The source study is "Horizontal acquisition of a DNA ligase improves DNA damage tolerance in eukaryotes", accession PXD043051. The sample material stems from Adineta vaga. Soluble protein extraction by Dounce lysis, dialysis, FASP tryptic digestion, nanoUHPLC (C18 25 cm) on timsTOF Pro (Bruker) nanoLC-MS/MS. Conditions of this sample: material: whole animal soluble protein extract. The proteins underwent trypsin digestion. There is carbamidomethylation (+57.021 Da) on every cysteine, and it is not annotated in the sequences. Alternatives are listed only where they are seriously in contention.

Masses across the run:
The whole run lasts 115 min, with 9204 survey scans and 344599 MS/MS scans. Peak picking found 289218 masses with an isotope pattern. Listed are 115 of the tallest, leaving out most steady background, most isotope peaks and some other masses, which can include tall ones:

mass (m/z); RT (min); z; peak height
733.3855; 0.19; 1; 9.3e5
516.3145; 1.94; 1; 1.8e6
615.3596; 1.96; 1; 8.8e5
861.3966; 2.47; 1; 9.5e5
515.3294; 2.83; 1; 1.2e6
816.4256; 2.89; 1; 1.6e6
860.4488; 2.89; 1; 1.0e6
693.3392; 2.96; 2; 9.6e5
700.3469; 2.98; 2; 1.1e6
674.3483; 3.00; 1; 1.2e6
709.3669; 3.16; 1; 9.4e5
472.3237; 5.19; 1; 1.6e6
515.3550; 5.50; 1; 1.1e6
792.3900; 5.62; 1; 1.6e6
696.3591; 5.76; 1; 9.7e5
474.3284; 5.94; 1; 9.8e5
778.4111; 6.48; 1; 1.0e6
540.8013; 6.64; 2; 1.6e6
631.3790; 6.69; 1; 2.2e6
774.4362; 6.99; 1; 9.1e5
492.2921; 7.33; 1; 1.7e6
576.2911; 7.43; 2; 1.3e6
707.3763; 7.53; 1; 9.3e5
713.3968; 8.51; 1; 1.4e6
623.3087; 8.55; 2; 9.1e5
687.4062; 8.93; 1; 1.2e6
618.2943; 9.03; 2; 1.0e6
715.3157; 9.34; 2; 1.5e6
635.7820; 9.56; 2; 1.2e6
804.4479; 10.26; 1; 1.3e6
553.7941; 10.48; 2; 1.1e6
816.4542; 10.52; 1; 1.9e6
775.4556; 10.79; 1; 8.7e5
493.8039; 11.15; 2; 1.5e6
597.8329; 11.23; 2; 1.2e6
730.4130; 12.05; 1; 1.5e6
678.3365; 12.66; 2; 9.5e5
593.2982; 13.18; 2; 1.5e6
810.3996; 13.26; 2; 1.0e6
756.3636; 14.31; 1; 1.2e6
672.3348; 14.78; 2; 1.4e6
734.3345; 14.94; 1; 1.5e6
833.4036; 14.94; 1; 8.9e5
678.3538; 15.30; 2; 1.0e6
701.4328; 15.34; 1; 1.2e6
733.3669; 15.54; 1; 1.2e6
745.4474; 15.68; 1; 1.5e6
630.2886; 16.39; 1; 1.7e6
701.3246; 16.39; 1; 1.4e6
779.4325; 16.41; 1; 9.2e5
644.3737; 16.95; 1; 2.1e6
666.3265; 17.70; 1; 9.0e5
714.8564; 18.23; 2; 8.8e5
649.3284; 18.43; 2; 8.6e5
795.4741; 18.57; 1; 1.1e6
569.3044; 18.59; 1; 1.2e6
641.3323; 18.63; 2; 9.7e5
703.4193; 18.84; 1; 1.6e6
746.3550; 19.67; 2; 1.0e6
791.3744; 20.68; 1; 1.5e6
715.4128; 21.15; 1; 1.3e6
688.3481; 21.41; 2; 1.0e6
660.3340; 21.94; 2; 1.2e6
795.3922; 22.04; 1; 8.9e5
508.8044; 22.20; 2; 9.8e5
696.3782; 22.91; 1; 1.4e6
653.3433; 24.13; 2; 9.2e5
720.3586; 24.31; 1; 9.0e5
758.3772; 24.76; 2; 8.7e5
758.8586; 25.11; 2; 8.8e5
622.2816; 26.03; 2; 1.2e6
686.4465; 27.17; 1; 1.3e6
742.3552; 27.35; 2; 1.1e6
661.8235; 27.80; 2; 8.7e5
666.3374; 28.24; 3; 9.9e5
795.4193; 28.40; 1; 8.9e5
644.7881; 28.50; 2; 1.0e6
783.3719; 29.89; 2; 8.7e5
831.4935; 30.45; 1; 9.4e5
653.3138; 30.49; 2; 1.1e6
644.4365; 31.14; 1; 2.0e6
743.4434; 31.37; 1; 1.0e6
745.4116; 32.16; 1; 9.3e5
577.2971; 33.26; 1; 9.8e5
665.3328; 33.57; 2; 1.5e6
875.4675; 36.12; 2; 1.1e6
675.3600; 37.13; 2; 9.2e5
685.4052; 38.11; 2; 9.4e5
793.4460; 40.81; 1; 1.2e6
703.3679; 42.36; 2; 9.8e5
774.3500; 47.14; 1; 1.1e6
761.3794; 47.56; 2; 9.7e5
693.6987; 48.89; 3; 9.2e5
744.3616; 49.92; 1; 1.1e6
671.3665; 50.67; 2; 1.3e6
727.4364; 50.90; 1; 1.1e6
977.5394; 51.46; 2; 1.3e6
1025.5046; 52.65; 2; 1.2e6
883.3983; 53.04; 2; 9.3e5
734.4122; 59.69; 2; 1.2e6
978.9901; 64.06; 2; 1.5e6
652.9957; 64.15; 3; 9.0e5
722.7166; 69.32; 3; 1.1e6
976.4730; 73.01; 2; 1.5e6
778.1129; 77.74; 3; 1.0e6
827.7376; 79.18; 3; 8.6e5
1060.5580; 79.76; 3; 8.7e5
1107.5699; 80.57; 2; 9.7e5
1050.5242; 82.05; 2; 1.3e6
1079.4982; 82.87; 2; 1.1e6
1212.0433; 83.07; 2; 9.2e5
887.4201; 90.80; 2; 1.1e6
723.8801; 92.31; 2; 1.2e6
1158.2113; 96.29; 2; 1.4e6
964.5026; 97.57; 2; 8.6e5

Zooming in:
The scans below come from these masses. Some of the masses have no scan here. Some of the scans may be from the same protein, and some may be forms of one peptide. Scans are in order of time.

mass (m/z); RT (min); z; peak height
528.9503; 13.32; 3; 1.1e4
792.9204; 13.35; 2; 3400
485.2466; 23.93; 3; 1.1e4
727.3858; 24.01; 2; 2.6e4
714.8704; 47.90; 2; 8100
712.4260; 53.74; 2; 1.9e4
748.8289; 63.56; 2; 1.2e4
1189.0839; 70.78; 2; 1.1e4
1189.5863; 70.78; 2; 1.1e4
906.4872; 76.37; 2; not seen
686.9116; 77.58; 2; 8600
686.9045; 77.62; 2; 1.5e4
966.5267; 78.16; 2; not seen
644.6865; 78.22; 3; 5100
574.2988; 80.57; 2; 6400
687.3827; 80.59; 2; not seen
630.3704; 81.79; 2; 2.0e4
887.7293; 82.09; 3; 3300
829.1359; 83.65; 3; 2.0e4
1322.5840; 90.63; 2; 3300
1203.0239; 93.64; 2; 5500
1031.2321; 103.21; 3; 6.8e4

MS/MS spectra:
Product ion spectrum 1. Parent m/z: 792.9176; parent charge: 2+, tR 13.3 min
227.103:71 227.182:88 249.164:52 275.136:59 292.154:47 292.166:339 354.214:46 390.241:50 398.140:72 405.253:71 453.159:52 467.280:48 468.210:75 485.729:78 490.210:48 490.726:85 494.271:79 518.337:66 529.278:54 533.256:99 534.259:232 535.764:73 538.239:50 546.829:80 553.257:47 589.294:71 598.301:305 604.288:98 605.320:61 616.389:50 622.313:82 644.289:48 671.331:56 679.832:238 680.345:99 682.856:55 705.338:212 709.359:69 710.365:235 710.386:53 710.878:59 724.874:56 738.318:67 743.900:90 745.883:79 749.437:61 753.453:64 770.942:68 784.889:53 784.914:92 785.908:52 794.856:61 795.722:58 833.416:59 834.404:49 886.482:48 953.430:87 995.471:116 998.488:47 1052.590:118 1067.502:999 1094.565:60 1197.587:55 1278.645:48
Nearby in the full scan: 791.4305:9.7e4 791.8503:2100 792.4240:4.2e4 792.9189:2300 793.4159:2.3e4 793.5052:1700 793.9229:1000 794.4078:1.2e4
Sequence: LLYKPHQTAPCTR
How sure: 0.99
Identified fragments: 533.256 is y_4; 604.288 is y_5; 705.338 is y_6; 485.729 is y_8^2; 1067.502 is y_9; 534.259 is y_9^2; 598.301 is y_10^2; 679.832 is y_11^2; 390.241 is b_3; 518.337 is b_4; 1052.590 is b_9; 953.430 is y_8-NH3; 589.294 is y_10-H2O^2; 671.331 is y_11-NH3^2; 292.166 is internal YK; 405.253 is internal LYK

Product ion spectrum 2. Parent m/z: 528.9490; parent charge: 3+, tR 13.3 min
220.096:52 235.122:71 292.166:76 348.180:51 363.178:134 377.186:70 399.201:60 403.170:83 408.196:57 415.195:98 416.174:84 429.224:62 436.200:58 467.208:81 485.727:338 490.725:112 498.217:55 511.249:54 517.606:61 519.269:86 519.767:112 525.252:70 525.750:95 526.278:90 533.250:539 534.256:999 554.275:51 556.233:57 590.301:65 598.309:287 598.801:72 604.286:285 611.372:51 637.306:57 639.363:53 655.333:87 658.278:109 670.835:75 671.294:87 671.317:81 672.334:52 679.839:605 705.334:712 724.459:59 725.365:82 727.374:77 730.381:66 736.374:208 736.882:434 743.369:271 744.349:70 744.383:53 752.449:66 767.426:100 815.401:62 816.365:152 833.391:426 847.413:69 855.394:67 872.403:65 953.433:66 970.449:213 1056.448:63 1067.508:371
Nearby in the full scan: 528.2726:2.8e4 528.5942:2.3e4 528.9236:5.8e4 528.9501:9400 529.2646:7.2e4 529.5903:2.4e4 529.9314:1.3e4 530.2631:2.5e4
Same neutral mass as scan 1, at another charge and at about the same time. Shared peaks include scan 1's y_4, y_5, y_6, y_8^2, y_9, y_9^2, y_10^2 and y_11^2.
Sequence: LLYKPHQTAPCTR
How sure: 0.99
Identified fragments: 436.200 is y_3; 533.250 is y_4; 604.286 is y_5; 705.334 is y_6; 833.391 is y_7; 970.449 is y_8; 485.727 is y_8^2; 1067.508 is y_9; 534.256 is y_9^2; 598.309 is y_10^2; 679.839 is y_11^2; 736.374 is y_12^2; 752.449 is b_6; 655.333 is b_11^2; 816.365 is y_7-NH3; 408.196 is y_7-H2O^2; 953.433 is y_8-NH3; 525.252 is y_9-H2O^2; 525.750 is y_9-NH3^2; 670.835 is y_11-H2O^2; 671.317 is y_11-NH3^2; 727.374 is y_12-H2O^2; 292.166 is internal YK; 363.178 is internal PHQ; 526.278 is internal YKPH

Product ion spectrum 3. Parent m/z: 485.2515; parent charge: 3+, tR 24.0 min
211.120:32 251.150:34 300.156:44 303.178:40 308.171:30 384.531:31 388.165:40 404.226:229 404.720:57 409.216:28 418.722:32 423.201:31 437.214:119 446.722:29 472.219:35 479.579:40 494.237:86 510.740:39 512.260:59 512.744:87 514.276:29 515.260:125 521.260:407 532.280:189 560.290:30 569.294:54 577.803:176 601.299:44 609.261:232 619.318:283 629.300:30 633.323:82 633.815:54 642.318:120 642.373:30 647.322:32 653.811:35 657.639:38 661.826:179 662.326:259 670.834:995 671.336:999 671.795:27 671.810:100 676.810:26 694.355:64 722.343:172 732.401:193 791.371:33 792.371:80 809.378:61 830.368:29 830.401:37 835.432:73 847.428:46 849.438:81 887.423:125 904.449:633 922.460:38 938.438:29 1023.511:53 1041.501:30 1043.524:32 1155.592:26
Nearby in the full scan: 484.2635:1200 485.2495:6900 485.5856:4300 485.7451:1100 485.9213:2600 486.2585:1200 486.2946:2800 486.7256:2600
Sequence: unidentified

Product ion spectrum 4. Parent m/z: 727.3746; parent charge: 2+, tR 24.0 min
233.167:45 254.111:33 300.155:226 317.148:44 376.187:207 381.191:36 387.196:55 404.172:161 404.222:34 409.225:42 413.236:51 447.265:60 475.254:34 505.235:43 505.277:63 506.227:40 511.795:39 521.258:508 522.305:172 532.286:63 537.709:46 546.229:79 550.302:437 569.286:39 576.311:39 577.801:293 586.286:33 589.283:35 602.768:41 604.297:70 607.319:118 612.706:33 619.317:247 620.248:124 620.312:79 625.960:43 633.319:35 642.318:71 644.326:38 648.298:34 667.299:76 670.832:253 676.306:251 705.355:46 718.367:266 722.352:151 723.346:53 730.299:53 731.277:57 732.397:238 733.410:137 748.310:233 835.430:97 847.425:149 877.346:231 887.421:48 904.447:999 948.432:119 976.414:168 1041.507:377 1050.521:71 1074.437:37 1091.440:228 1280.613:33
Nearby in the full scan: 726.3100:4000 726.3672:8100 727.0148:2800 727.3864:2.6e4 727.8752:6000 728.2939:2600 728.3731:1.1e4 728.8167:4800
Sequence: unidentified

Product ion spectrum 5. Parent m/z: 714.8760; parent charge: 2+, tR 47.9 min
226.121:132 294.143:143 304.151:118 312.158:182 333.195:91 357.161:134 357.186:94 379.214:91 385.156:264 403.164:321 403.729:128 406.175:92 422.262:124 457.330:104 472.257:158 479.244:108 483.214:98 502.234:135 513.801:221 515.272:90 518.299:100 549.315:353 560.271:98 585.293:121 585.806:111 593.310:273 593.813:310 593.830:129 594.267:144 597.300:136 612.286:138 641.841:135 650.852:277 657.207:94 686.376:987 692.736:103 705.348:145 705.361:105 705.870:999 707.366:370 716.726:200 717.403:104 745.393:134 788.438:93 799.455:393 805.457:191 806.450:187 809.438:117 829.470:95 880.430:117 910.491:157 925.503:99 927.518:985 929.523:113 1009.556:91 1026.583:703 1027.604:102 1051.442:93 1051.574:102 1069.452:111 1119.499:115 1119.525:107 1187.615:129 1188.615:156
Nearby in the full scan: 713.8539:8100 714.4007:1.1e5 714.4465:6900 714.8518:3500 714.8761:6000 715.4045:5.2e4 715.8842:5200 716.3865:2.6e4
Sequence: ELCVQIHQVFR
How sure: 0.99
Identified fragments: 549.315 is y_4; 686.376 is y_5; 799.455 is y_6; 927.518 is y_7; 1026.583 is y_8; 513.801 is y_8^2; 593.813 is y_9^2; 403.164 is b_3; 502.234 is b_4; 880.430 is b_7; 910.491 is y_7-NH3; 1009.556 is y_8-NH3; 585.293 is y_9-NH3^2; 641.841 is y_10-NH3^2; 385.156 is b_3-H2O; 612.286 is b_5-H2O; 705.870 is prec-H2O^2

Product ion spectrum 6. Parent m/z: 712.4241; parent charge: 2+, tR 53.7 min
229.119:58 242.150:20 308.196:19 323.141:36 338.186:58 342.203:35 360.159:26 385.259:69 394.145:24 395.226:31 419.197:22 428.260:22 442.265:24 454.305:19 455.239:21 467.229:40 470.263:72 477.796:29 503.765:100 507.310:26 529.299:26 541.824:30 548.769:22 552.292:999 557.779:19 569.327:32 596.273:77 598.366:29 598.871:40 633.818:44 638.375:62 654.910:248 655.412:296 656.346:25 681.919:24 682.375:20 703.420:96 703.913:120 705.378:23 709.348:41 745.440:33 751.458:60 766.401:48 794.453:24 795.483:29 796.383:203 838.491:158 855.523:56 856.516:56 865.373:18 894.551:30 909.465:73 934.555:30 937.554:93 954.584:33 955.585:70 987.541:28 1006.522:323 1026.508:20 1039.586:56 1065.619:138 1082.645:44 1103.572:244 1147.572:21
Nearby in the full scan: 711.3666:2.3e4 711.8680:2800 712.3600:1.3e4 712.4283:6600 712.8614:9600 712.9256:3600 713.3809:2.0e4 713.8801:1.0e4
Sequence: DLIQVSLNRPIR
How sure: 0.99
Identified fragments: 385.259 is y_3; 655.412 is y_5; 855.523 is y_7; 428.260 is y_7^2; 954.584 is y_8; 477.796 is y_8^2; 1082.645 is y_9; 541.824 is y_9^2; 598.366 is y_10^2; 654.910 is y_11^2; 229.119 is b_2; 342.203 is b_3; 470.263 is b_4; 569.327 is b_5; 1039.586 is b_9; 638.375 is y_5-NH3; 751.458 is y_6-NH3; 838.491 is y_7-NH3; 937.554 is y_8-NH3; 1065.619 is y_9-NH3; 442.265 is a_4; 703.420 is prec-H2O^2; 703.913 is prec-NH3^2; 454.305 is internal LIQV; 598.871 is y_10^2 isotope

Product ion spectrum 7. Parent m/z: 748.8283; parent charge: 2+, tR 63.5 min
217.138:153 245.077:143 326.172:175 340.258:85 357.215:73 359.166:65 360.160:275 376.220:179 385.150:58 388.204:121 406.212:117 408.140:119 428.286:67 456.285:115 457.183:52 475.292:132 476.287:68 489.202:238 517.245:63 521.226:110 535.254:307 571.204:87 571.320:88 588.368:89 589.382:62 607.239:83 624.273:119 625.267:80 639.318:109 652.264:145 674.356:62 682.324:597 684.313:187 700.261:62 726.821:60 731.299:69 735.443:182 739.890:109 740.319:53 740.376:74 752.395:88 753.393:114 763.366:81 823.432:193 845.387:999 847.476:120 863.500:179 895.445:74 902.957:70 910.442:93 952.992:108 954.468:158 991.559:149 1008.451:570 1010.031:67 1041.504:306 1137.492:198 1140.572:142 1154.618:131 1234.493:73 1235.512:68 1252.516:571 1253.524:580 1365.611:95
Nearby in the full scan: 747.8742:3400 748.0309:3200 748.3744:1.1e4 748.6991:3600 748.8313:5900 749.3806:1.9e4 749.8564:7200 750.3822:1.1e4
Sequence: MLDEYYFEQMK
How sure: 0.99
Identified fragments: 406.212 is y_3; 535.254 is y_4; 682.324 is y_5; 845.387 is y_6; 1008.451 is y_7; 1137.492 is y_8; 1252.516 is y_9; 1365.611 is y_10; 360.160 is b_3; 489.202 is b_4; 652.264 is b_5; 388.204 is y_3-H2O; 517.245 is y_4-H2O; 217.138 is a_2; 624.273 is a_5; 740.319 is prec-NH3^2; 245.077 is internal DE; 408.140 is internal DEY; 521.226 is internal LDEY; 571.204 is internal DEYY; 1253.524 is y_9 isotope

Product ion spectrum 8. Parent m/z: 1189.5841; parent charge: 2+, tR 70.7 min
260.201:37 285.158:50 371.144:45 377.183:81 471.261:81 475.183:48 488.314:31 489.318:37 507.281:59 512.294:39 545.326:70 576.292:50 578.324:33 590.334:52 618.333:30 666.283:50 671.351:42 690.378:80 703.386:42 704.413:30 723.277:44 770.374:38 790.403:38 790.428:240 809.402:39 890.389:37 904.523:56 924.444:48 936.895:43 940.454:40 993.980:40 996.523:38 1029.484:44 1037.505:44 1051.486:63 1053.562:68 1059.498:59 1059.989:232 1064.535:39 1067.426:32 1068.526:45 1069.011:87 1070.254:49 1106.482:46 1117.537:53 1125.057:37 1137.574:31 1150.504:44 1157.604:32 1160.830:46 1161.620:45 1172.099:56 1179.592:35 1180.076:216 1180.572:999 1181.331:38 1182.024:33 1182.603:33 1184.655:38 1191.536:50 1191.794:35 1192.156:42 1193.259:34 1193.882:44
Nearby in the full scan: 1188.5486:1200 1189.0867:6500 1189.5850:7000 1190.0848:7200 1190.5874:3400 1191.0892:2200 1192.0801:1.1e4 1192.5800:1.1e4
Sequence: QLTQFAHNITCCLSTGGLDLK selected as M+1
How sure: 0.80
Also possible: QLTQFAHN[+0.9840]ITCCLSTGGLDLK (prob. 0.20)
Identified fragments, assuming the first: 260.201 is y_2; 488.314 is y_4; 545.326 is y_5; 703.386 is y_7; 790.428 is y_8; 1068.526 is y_19^2; 1125.057 is y_20^2; 471.261 is b_4; 618.333 is b_5; 940.454 is b_8; 1053.562 is b_9; 1059.498 is b_19^2; 1059.989 is y_19-NH3^2; 671.351 is b_6-H2O; 809.402 is b_7-NH3; 1137.574 is b_10-NH3; 590.334 is a_5; 1180.076 is prec-H2O^2; 1180.572 is prec-NH3^2; 377.183 is internal TQF

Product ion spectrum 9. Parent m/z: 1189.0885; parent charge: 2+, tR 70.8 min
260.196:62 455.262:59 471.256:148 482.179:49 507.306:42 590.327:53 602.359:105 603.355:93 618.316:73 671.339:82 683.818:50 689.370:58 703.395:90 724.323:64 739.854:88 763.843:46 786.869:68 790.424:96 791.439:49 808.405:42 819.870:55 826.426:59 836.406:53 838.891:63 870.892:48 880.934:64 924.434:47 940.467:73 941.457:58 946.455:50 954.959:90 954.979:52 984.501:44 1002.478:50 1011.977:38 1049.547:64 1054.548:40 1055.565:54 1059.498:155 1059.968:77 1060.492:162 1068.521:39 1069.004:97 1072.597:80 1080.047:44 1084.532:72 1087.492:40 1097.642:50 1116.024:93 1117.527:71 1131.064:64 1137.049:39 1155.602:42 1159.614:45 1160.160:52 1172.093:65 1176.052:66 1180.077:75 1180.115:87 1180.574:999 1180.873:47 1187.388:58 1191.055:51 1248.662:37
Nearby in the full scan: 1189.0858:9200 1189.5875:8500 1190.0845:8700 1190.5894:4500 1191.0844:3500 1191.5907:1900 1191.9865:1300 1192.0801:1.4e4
Sequence: QLTQFAHNITCCLSTGGLDLK
How sure: 0.90
Identified fragments: 260.196 is y_2; 602.359 is y_6; 703.395 is y_7; 790.424 is y_8; 1068.521 is y_19^2; 471.256 is b_4; 618.316 is b_5; 689.370 is b_6; 826.426 is b_7; 940.467 is b_8; 1059.498 is b_19^2; 1116.024 is b_20^2; 836.406 is y_15-NH3^2; 671.339 is b_6-H2O; 808.405 is b_7-H2O; 590.327 is a_5; 1180.077 is prec-H2O^2; 1180.574 is prec-NH3^2

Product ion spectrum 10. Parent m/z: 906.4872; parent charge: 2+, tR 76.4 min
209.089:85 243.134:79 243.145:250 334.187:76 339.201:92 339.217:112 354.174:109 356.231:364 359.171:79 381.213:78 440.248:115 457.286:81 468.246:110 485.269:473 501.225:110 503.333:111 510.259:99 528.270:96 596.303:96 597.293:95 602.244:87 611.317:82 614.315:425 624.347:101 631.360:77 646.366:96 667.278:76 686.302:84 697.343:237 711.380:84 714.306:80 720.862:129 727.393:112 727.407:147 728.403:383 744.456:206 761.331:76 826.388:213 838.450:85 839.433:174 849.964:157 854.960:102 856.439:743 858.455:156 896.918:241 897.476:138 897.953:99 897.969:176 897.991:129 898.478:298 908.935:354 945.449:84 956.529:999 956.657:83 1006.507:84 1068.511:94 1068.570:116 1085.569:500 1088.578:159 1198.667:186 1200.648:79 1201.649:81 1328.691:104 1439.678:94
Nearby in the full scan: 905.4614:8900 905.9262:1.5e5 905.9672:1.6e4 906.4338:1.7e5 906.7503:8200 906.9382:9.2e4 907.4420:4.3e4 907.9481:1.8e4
Sequence: NKLEELEPDIEEILK
How sure: 0.99
Identified fragments: 631.360 is y_5; 744.456 is y_6; 956.529 is y_8; 1085.569 is y_9; 1198.667 is y_10; 243.145 is b_2; 356.231 is b_3; 485.269 is b_4; 614.315 is b_5; 727.393 is b_6; 856.439 is b_7; 1068.511 is b_9; 1439.678 is b_12; 339.201 is b_3-NH3; 468.246 is b_4-NH3; 596.303 is b_5-H2O; 597.293 is b_5-NH3; 897.476 is prec-H2O^2; 897.969 is prec-NH3^2; 243.134 is internal LE; 697.343 is internal PDIEEI; 898.478 is prec-NH3^2 isotope

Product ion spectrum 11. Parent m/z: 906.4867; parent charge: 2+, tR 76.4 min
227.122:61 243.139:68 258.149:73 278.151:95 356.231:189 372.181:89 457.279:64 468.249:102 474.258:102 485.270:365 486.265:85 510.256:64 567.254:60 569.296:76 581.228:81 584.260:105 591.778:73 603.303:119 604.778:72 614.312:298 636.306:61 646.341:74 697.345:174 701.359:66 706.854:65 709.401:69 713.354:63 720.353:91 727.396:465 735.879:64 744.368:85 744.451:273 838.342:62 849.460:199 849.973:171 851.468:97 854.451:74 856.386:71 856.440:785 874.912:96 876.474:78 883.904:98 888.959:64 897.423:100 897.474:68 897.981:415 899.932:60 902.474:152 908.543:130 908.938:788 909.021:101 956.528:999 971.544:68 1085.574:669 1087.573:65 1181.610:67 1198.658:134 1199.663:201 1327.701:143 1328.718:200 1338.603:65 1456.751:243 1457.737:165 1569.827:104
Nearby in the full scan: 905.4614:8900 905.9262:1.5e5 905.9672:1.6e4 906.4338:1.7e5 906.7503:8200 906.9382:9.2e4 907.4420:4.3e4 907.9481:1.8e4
The same precursor as scan 10 and at about the same time. Recurring here: that scan's b_4, b_5, b_6, b_7, y_6, y_8, y_9 and y_10.
Sequence: NKLEELEPDIEEILK
How sure: 0.99
Identified fragments: 744.451 is y_6; 956.528 is y_8; 1085.574 is y_9; 1198.658 is y_10; 1327.701 is y_11; 1456.751 is y_12; 1569.827 is y_13; 849.460 is y_14^2; 356.231 is b_3; 485.270 is b_4; 614.312 is b_5; 727.396 is b_6; 856.440 is b_7; 1181.610 is b_10; 720.353 is b_12^2; 468.249 is b_4-NH3; 709.401 is b_6-H2O; 457.279 is a_4; 897.474 is prec-H2O^2; 897.981 is prec-NH3^2; 584.260 is internal PDIEE; 697.345 is internal PDIEEI

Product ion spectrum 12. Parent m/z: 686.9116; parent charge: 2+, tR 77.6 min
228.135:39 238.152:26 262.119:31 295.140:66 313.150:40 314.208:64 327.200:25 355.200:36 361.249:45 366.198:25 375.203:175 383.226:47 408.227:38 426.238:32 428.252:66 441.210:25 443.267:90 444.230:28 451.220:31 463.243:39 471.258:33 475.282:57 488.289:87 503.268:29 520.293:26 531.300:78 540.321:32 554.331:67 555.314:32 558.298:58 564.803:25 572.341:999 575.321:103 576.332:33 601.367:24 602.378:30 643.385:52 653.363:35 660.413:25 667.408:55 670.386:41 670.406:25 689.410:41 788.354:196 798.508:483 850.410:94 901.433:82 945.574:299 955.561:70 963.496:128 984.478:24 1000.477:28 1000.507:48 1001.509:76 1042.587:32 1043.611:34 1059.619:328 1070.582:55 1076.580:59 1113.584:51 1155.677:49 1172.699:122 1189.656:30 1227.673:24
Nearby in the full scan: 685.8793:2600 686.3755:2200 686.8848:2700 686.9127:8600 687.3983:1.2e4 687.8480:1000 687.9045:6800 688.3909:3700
Sequence: TVINFILPNTLK
How sure: 0.99
Identified fragments: 361.249 is y_3; 475.282 is y_4; 572.341 is y_5; 798.508 is y_7; 945.574 is y_8; 1059.619 is y_9; 1172.699 is y_10; 314.208 is b_3; 428.252 is b_4; 575.321 is b_5; 554.331 is y_5-H2O; 555.314 is y_5-NH3; 667.408 is y_6-H2O; 1042.587 is y_9-NH3; 1155.677 is y_10-NH3; 558.298 is b_5-NH3; 670.386 is b_6-H2O; 228.135 is internal IN; 262.119 is internal NF; 295.140 is internal PNT-H2O; 313.150 is internal PNT; 327.200 is internal VIN; 375.203 is internal INF; 426.238 is internal LPNT; 488.289 is internal INFI
Likely co-fragmented peptide: ALLLLNTDTLMR/2 at m/z 687.40, with 520.293 is y_4; 850.410 is y_7; 963.496 is y_8; 1076.580 is y_9; 1189.656 is y_10

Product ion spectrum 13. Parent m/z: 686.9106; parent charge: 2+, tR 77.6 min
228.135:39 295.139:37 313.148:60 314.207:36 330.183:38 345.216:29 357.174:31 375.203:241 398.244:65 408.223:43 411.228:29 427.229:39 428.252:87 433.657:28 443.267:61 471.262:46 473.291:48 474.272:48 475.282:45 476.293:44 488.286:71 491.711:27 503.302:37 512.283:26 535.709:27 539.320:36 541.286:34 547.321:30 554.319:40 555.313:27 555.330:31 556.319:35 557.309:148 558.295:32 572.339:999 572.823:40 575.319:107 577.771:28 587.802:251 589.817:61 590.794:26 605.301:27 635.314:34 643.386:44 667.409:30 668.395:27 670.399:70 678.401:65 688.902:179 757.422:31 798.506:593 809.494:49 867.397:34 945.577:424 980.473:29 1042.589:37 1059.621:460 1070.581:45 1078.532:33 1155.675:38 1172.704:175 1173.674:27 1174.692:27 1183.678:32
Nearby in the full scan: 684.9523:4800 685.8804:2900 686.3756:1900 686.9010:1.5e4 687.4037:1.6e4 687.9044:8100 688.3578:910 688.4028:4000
The same precursor as scan 12 and at about the same time. Shared peaks include that scan's b_4, b_5, y_4, y_5, y_7, y_8, y_9 and y_10.
Sequence: TVINFILPNTLK
How sure: 0.99
Identified fragments: 475.282 is y_4; 572.339 is y_5; 798.506 is y_7; 945.577 is y_8; 473.291 is y_8^2; 1059.621 is y_9; 1172.704 is y_10; 314.207 is b_3; 428.252 is b_4; 575.319 is b_5; 555.313 is y_5-NH3; 667.409 is y_6-H2O; 668.395 is y_6-NH3; 1042.589 is y_9-NH3; 1155.675 is y_10-NH3; 411.228 is b_4-NH3; 557.309 is b_5-H2O; 558.295 is b_5-NH3; 670.399 is b_6-H2O; 547.321 is a_5; 678.401 is prec-NH3^2; 228.135 is internal IN; 295.139 is internal PNT-H2O; 313.148 is internal PNT; 375.203 is internal INF; 474.272 is internal VINF; 488.286 is internal INFI

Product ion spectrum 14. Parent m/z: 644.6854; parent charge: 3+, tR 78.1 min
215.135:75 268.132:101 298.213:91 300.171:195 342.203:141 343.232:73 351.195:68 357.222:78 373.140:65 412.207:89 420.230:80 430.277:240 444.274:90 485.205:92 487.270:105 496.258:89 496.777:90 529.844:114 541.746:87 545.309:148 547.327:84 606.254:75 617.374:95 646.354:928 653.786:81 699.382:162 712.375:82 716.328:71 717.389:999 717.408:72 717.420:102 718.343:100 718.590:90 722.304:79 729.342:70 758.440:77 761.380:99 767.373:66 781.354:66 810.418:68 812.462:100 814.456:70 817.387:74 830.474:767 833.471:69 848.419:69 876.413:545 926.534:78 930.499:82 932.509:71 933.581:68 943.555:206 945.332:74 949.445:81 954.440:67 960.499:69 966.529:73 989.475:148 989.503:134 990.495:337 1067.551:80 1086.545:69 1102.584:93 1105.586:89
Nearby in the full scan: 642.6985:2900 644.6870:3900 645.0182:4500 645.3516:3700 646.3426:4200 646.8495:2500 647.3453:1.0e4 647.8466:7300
Sequence: FKNEEIDILLATDLAAR
How sure: 0.65
Also possible: FKNEEIDILIATDLAAR (prob. 0.35)
Identified fragments, assuming the first: 430.277 is y_4; 545.309 is y_5; 646.354 is y_6; 717.389 is y_7; 830.474 is y_8; 943.555 is y_9; 761.380 is b_6; 876.413 is b_7; 989.503 is b_8; 1102.584 is b_9; 300.171 is y_3-NH3; 699.382 is y_7-H2O; 812.462 is y_8-H2O; 926.534 is y_9-NH3; 848.419 is a_7; 966.529 is prec^2; 298.213 is internal LLA; 342.203 is internal IDI

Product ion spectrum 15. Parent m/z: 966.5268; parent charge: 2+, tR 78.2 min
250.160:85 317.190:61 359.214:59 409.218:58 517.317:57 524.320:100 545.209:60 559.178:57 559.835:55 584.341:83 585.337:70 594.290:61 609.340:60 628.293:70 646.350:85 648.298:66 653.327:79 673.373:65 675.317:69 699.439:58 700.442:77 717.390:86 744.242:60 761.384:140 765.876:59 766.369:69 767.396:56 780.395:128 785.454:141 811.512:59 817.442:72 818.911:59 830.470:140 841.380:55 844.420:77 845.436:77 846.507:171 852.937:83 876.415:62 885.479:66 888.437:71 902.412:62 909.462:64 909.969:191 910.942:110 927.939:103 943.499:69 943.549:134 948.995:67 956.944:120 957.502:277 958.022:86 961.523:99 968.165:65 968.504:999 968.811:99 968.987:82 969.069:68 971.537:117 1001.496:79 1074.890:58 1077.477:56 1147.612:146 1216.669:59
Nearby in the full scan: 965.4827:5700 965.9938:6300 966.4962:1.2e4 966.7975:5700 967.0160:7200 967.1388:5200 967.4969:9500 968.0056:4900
Sequence: FKNEEIDILLATDLAAR
How sure: 0.65
Also possible: FKNEEIDILIATDLAAR (prob. 0.35)
Identified fragments, assuming the first: 317.190 is y_3; 646.350 is y_6; 717.390 is y_7; 830.470 is y_8; 943.549 is y_9; 648.298 is b_5; 761.384 is b_6; 876.415 is b_7; 957.502 is prec-H2O^2; 958.022 is prec-NH3^2

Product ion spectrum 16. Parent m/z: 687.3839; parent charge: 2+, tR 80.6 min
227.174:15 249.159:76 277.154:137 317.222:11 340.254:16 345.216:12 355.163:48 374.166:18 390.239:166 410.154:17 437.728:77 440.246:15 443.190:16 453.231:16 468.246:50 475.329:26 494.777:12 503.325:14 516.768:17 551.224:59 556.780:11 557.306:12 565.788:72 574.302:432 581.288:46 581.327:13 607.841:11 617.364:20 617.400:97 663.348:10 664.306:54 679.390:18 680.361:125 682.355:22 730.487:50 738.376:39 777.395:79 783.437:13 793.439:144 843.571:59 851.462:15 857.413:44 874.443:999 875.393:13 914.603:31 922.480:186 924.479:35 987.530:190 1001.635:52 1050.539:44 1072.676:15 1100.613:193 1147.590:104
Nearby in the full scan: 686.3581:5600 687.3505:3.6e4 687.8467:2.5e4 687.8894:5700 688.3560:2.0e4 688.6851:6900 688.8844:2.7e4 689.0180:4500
Sequence: IIPQEIVQMFR
How sure: 0.99
Identified fragments: 453.231 is y_3; 581.288 is y_4; 680.361 is y_5; 793.439 is y_6; 922.480 is y_7; 1050.539 is y_8; 1147.590 is y_9; 574.302 is y_9^2; 227.174 is b_2; 581.327 is b_5; 516.768 is y_8-H2O^2; 565.788 is y_9-NH3^2; 355.163 is internal PQE; 468.246 is internal IPQE

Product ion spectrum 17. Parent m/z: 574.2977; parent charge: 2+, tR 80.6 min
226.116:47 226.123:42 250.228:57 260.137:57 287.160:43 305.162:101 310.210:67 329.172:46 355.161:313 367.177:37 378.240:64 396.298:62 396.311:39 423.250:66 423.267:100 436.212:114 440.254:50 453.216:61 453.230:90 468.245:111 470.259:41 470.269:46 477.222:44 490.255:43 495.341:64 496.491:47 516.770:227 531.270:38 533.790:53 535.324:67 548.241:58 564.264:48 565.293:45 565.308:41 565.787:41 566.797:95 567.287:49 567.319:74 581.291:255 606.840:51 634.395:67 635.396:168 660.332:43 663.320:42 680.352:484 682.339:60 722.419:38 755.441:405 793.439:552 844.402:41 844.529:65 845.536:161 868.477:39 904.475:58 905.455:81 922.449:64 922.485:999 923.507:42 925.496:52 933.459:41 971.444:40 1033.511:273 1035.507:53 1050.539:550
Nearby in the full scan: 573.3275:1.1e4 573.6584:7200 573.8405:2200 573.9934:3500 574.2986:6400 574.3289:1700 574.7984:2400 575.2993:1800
Compared with scan 16, this peptide measures about 226.17 Da lighter. Recurring here: that scan's y_3, y_4, y_5, y_6, y_7 and y_8. Moved by the same mass: scan 16's b_5 to 355.161 (b_3 here).
Sequence: PQEIVQMFR
How sure: 0.99
Identified fragments: 453.230 is y_3; 581.291 is y_4; 680.352 is y_5; 793.439 is y_6; 922.485 is y_7; 1050.539 is y_8; 226.116 is b_2; 355.161 is b_3; 468.245 is b_4; 567.319 is b_5; 305.162 is y_2-NH3; 564.264 is y_4-NH3; 663.320 is y_5-NH3; 904.475 is y_7-H2O; 905.455 is y_7-NH3; 1033.511 is y_8-NH3; 516.770 is y_8-H2O^2; 565.293 is prec-H2O^2; 565.787 is prec-NH3^2; 470.259 is internal QEIV

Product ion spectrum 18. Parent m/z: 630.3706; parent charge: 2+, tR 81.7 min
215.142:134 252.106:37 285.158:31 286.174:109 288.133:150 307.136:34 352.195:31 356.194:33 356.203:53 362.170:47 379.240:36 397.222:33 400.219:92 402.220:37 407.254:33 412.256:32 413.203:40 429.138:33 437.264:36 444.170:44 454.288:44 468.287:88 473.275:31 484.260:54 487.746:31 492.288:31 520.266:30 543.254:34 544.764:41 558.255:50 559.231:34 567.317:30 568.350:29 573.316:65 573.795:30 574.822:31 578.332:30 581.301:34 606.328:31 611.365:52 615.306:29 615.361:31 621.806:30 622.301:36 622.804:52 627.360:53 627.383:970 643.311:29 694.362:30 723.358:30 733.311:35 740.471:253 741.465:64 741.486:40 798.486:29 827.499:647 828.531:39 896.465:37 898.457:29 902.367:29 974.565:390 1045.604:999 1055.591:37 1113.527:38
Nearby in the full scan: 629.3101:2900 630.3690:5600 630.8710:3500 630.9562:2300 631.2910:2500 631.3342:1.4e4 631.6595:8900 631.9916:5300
Sequence: TIAFSLPILER
How sure: 0.98
Identified fragments: 627.383 is y_5; 740.471 is y_6; 827.499 is y_7; 974.565 is y_8; 1045.604 is y_9; 215.142 is b_2; 286.174 is b_3; 520.266 is b_5; 400.219 is y_3-NH3; 615.361 is b_6-H2O

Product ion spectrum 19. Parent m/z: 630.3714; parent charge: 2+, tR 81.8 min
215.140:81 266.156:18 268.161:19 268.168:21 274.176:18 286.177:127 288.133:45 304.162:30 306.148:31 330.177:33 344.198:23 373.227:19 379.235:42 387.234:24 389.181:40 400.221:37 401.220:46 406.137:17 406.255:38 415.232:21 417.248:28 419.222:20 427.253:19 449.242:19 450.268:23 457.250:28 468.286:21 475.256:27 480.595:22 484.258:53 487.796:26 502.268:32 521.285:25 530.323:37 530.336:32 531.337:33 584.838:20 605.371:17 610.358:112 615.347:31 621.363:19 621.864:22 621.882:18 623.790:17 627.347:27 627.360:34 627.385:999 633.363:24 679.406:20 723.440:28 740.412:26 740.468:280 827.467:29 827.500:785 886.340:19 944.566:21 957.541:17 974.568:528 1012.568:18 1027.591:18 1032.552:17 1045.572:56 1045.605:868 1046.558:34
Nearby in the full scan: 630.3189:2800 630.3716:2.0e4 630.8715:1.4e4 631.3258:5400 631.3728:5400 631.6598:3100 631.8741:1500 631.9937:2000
Same precursor as scan 18 and at about the same time. The peaks in common include that scan's b_2, b_3, y_5, y_6, y_7, y_8 and y_9.
Sequence: TIAFSLPILER
How sure: 0.98
Identified fragments: 304.162 is y_2; 417.248 is y_3; 530.336 is y_4; 627.385 is y_5; 740.468 is y_6; 827.500 is y_7; 974.568 is y_8; 1045.605 is y_9; 215.140 is b_2; 286.177 is b_3; 633.363 is b_6; 400.221 is y_3-NH3; 610.358 is y_5-NH3; 723.440 is y_6-NH3; 957.541 is y_8-NH3; 1027.591 is y_9-H2O; 268.168 is b_3-H2O; 415.232 is b_4-H2O; 502.268 is b_5-H2O; 615.347 is b_6-H2O; 605.371 is a_6; 621.363 is prec-H2O^2; 621.864 is prec-NH3^2; 288.133 is internal AFS-H2O; 306.148 is internal AFS

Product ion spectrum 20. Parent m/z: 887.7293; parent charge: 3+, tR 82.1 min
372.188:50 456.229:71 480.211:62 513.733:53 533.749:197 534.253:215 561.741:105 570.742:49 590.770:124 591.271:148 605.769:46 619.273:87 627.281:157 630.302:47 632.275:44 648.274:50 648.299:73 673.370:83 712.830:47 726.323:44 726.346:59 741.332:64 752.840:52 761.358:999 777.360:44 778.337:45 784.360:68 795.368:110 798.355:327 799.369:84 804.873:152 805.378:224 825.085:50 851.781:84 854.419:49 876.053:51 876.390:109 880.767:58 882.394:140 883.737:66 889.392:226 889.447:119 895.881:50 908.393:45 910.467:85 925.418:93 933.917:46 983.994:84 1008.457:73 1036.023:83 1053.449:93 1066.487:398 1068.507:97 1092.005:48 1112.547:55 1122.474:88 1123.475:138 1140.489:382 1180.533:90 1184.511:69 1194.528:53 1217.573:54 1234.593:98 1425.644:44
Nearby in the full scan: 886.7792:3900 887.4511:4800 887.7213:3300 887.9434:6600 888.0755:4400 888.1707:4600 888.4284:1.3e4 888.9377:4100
Sequence: QKDEFFEESPPFNPDQVFSDMK
How sure: 0.99
Identified fragments: 480.211 is y_4; 627.281 is y_5; 726.346 is y_6; 854.419 is y_7; 1066.487 is y_9; 533.749 is y_9^2; 1180.533 is y_10; 590.770 is y_10^2; 712.830 is y_12^2; 761.358 is y_13^2; 804.873 is y_14^2; 933.917 is y_16^2; 372.188 is b_3; 648.299 is b_5; 795.368 is b_6; 1053.449 is b_8; 1140.489 is b_9; 570.742 is b_9^2; 619.273 is b_10^2; 741.332 is b_12^2; 798.355 is b_13^2; 752.840 is y_13-NH3^2; 777.360 is b_6-H2O; 778.337 is b_6-NH3; 1122.474 is b_9-H2O; 561.741 is b_9-H2O^2; 895.881 is b_15-NH3^2; 534.253 is y_9^2 isotope; 591.271 is y_10^2 isotope; 805.378 is y_14^2 isotope

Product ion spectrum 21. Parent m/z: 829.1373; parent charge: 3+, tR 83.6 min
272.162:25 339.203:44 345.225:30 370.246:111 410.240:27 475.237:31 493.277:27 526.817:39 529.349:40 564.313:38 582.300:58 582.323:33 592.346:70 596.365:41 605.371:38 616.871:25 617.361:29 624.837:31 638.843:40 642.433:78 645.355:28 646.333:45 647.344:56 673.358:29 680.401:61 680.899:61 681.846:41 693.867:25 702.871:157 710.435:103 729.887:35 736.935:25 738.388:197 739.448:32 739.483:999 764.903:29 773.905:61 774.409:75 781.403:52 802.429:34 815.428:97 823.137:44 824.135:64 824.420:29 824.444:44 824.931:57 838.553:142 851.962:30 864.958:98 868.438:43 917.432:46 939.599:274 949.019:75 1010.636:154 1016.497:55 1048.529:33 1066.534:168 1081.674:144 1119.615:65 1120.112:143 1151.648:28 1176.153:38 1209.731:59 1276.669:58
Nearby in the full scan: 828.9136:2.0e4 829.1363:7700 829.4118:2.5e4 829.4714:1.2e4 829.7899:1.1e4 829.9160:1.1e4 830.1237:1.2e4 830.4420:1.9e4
Sequence: ALSAMGLHSPTPIQAATVPIALLGR
How sure: 0.99
Identified fragments: 345.225 is y_3; 529.349 is y_5; 642.433 is y_6; 739.483 is y_7; 370.246 is y_7^2; 838.553 is y_8; 939.599 is y_9; 1010.636 is y_10; 1081.674 is y_11; 1209.731 is y_12; 605.371 is y_12^2; 710.435 is y_14^2; 272.162 is b_3; 781.403 is b_8; 868.438 is b_9; 1066.534 is b_11; 582.300 is b_12^2; 1276.669 is b_13; 638.843 is b_13^2; 702.871 is b_14^2; 738.388 is b_15^2; 773.905 is b_16^2; 824.420 is b_17^2; 596.365 is y_12-H2O^2; 1048.529 is b_11-H2O; 693.867 is b_14-H2O^2; 764.903 is b_16-H2O^2; 815.428 is b_17-H2O^2; 864.958 is b_18-H2O^2; 823.137 is prec-H2O^3; 339.203 is internal PIQ; 410.240 is internal PIQA; 582.323 is internal PIQAAT; 774.409 is b_16^2 isotope
Likely co-fragmented peptide: HIELVPLHLAHVLVEDEQGLAR/3 at m/z 830.13, with 493.277 is b_4; 592.346 is b_5; 917.432 is y_8; 1016.497 is y_9

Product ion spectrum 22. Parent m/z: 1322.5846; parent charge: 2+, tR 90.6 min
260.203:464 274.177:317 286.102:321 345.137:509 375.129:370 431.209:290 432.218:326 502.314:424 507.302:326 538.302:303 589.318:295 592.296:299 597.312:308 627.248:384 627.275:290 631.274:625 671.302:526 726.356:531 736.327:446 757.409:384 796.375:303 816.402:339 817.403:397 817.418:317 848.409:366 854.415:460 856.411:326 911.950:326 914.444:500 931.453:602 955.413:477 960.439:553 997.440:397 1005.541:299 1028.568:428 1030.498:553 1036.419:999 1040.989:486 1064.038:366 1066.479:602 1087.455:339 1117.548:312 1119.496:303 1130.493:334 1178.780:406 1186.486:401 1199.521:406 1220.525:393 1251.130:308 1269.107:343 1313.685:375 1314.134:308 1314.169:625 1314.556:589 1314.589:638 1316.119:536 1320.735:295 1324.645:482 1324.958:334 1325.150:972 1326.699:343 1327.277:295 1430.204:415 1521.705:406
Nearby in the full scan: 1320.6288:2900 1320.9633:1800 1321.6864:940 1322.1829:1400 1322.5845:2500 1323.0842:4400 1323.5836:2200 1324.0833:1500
Relative to scan 20, this peptide measures about 17.01 Da lighter. Recurring here: that scan's y_5, y_6, y_7 and y_9. Shifted by that mass: scan 20's b_5 to 631.274, b_8 to 1036.419.
Sequence: [-17.0265]-QKDEFFEESPPFNPDQVFSDMK
How sure: 0.90
Identified fragments: 627.275 is y_5; 726.356 is y_6; 854.415 is y_7; 1066.479 is y_9; 1521.705 is y_13; 631.274 is b_5; 1036.419 is b_8; 1220.525 is b_10

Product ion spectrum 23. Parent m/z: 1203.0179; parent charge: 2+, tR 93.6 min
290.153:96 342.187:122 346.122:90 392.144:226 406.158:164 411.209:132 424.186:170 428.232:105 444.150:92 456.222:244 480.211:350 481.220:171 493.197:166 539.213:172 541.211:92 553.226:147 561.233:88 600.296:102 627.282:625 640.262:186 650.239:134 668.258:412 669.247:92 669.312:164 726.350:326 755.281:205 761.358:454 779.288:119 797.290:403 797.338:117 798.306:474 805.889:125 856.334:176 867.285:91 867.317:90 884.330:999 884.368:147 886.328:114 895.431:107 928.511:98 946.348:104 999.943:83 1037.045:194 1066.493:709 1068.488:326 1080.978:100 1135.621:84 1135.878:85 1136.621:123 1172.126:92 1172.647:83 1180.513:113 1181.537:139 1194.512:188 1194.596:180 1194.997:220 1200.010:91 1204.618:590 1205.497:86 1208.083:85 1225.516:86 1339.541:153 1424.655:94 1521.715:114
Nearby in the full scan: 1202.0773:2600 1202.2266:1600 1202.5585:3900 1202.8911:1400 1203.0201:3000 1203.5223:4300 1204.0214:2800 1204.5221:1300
Against scan 20, the neutral mass is about 256.14 Da lighter. The peaks in common include scan 20's y_4, y_5, y_6, y_9, y_10 and y_13^2. Shifted by that mass: scan 20's b_5 to 392.144 (b_3 here), b_6 to 539.213 (b_4 here), b_8 to 797.290 (b_6 here), b_9 to 884.330 (b_7 here).
Sequence: DEFFEESPPFNPDQVFSDMK
How sure: 0.99
Identified fragments: 480.211 is y_4; 627.282 is y_5; 726.350 is y_6; 1066.493 is y_9; 1180.513 is y_10; 1424.655 is y_12; 1521.715 is y_13; 761.358 is y_13^2; 1080.978 is y_18^2; 392.144 is b_3; 539.213 is b_4; 668.258 is b_5; 797.290 is b_6; 884.330 is b_7; 1225.516 is b_10; 1339.541 is b_11; 650.239 is b_5-H2O; 779.288 is b_6-H2O; 640.262 is a_5; 856.334 is a_7; 1194.512 is prec-NH3^2; 346.122 is internal EES; 424.186 is internal EFF; 456.222 is internal PPFN; 553.226 is internal EFFE

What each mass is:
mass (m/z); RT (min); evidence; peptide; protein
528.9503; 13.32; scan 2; LLYKPHQTAPCTR; RNA helicase (A0A814P4K6)
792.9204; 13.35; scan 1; LLYKPHQTAPCTR; RNA helicase (A0A814P4K6)
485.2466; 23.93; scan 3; unassigned; -
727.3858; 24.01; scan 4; unassigned; -
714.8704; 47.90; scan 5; ELCVQIHQVFR; RNA helicase (A0A814P4K6)
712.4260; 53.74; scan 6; DLIQVSLNRPIR; RNA helicase (A0A814P4K6)
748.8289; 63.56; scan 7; MLDEYYFEQMK; RNA helicase (A0A814P4K6)
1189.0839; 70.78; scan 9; QLTQFAHNITCCLSTGGLDLK; RNA helicase (A0A814P4K6)
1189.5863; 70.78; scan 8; QLTQFAHNITCCLSTGGLDLK selected as M+1 (uncertain); RNA helicase (A0A814P4K6)
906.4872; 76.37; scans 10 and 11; NKLEELEPDIEEILK; RNA helicase (A0A814P4K6)
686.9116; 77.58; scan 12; TVINFILPNTLK; RNA helicase (A0A814P4K6)
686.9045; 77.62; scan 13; TVINFILPNTLK; RNA helicase (A0A814P4K6)
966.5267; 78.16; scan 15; FKNEEIDILLATDLAAR (I or L uncertain); RNA helicase (A0A814P4K6)
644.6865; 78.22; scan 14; FKNEEIDILLATDLAAR (I or L uncertain); RNA helicase (A0A814P4K6)
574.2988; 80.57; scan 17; PQEIVQMFR; RNA helicase (A0A814P4K6)
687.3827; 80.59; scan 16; IIPQEIVQMFR; RNA helicase (A0A814P4K6)
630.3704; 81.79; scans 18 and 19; TIAFSLPILER; RNA helicase (A0A814P4K6)
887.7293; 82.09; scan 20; QKDEFFEESPPFNPDQVFSDMK; RNA helicase (A0A814P4K6)
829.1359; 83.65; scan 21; ALSAMGLHSPTPIQAATVPIALLGR; RNA helicase (A0A814P4K6)
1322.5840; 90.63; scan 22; [-17.0265]-QKDEFFEESPPFNPDQVFSDMK; RNA helicase (A0A814P4K6)
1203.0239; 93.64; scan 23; DEFFEESPPFNPDQVFSDMK; RNA helicase (A0A814P4K6)
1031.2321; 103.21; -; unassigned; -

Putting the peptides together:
- Scans 1, 2, 5, 6, 7, 8, 9, 10, 11, 12, 13, 14, 15, 16, 17, 18, 19, 20, 21, 22 and 23: 14 peptides of RNA helicase (EDS130_LOCUS19975, A0A814P4K6, Adineta ricciae). These scans cover residues 156-177, 185-209, 222-245, 254-285, 331-341, 366-377, 464-480, 489-500 and 545-570 of its 706 residues.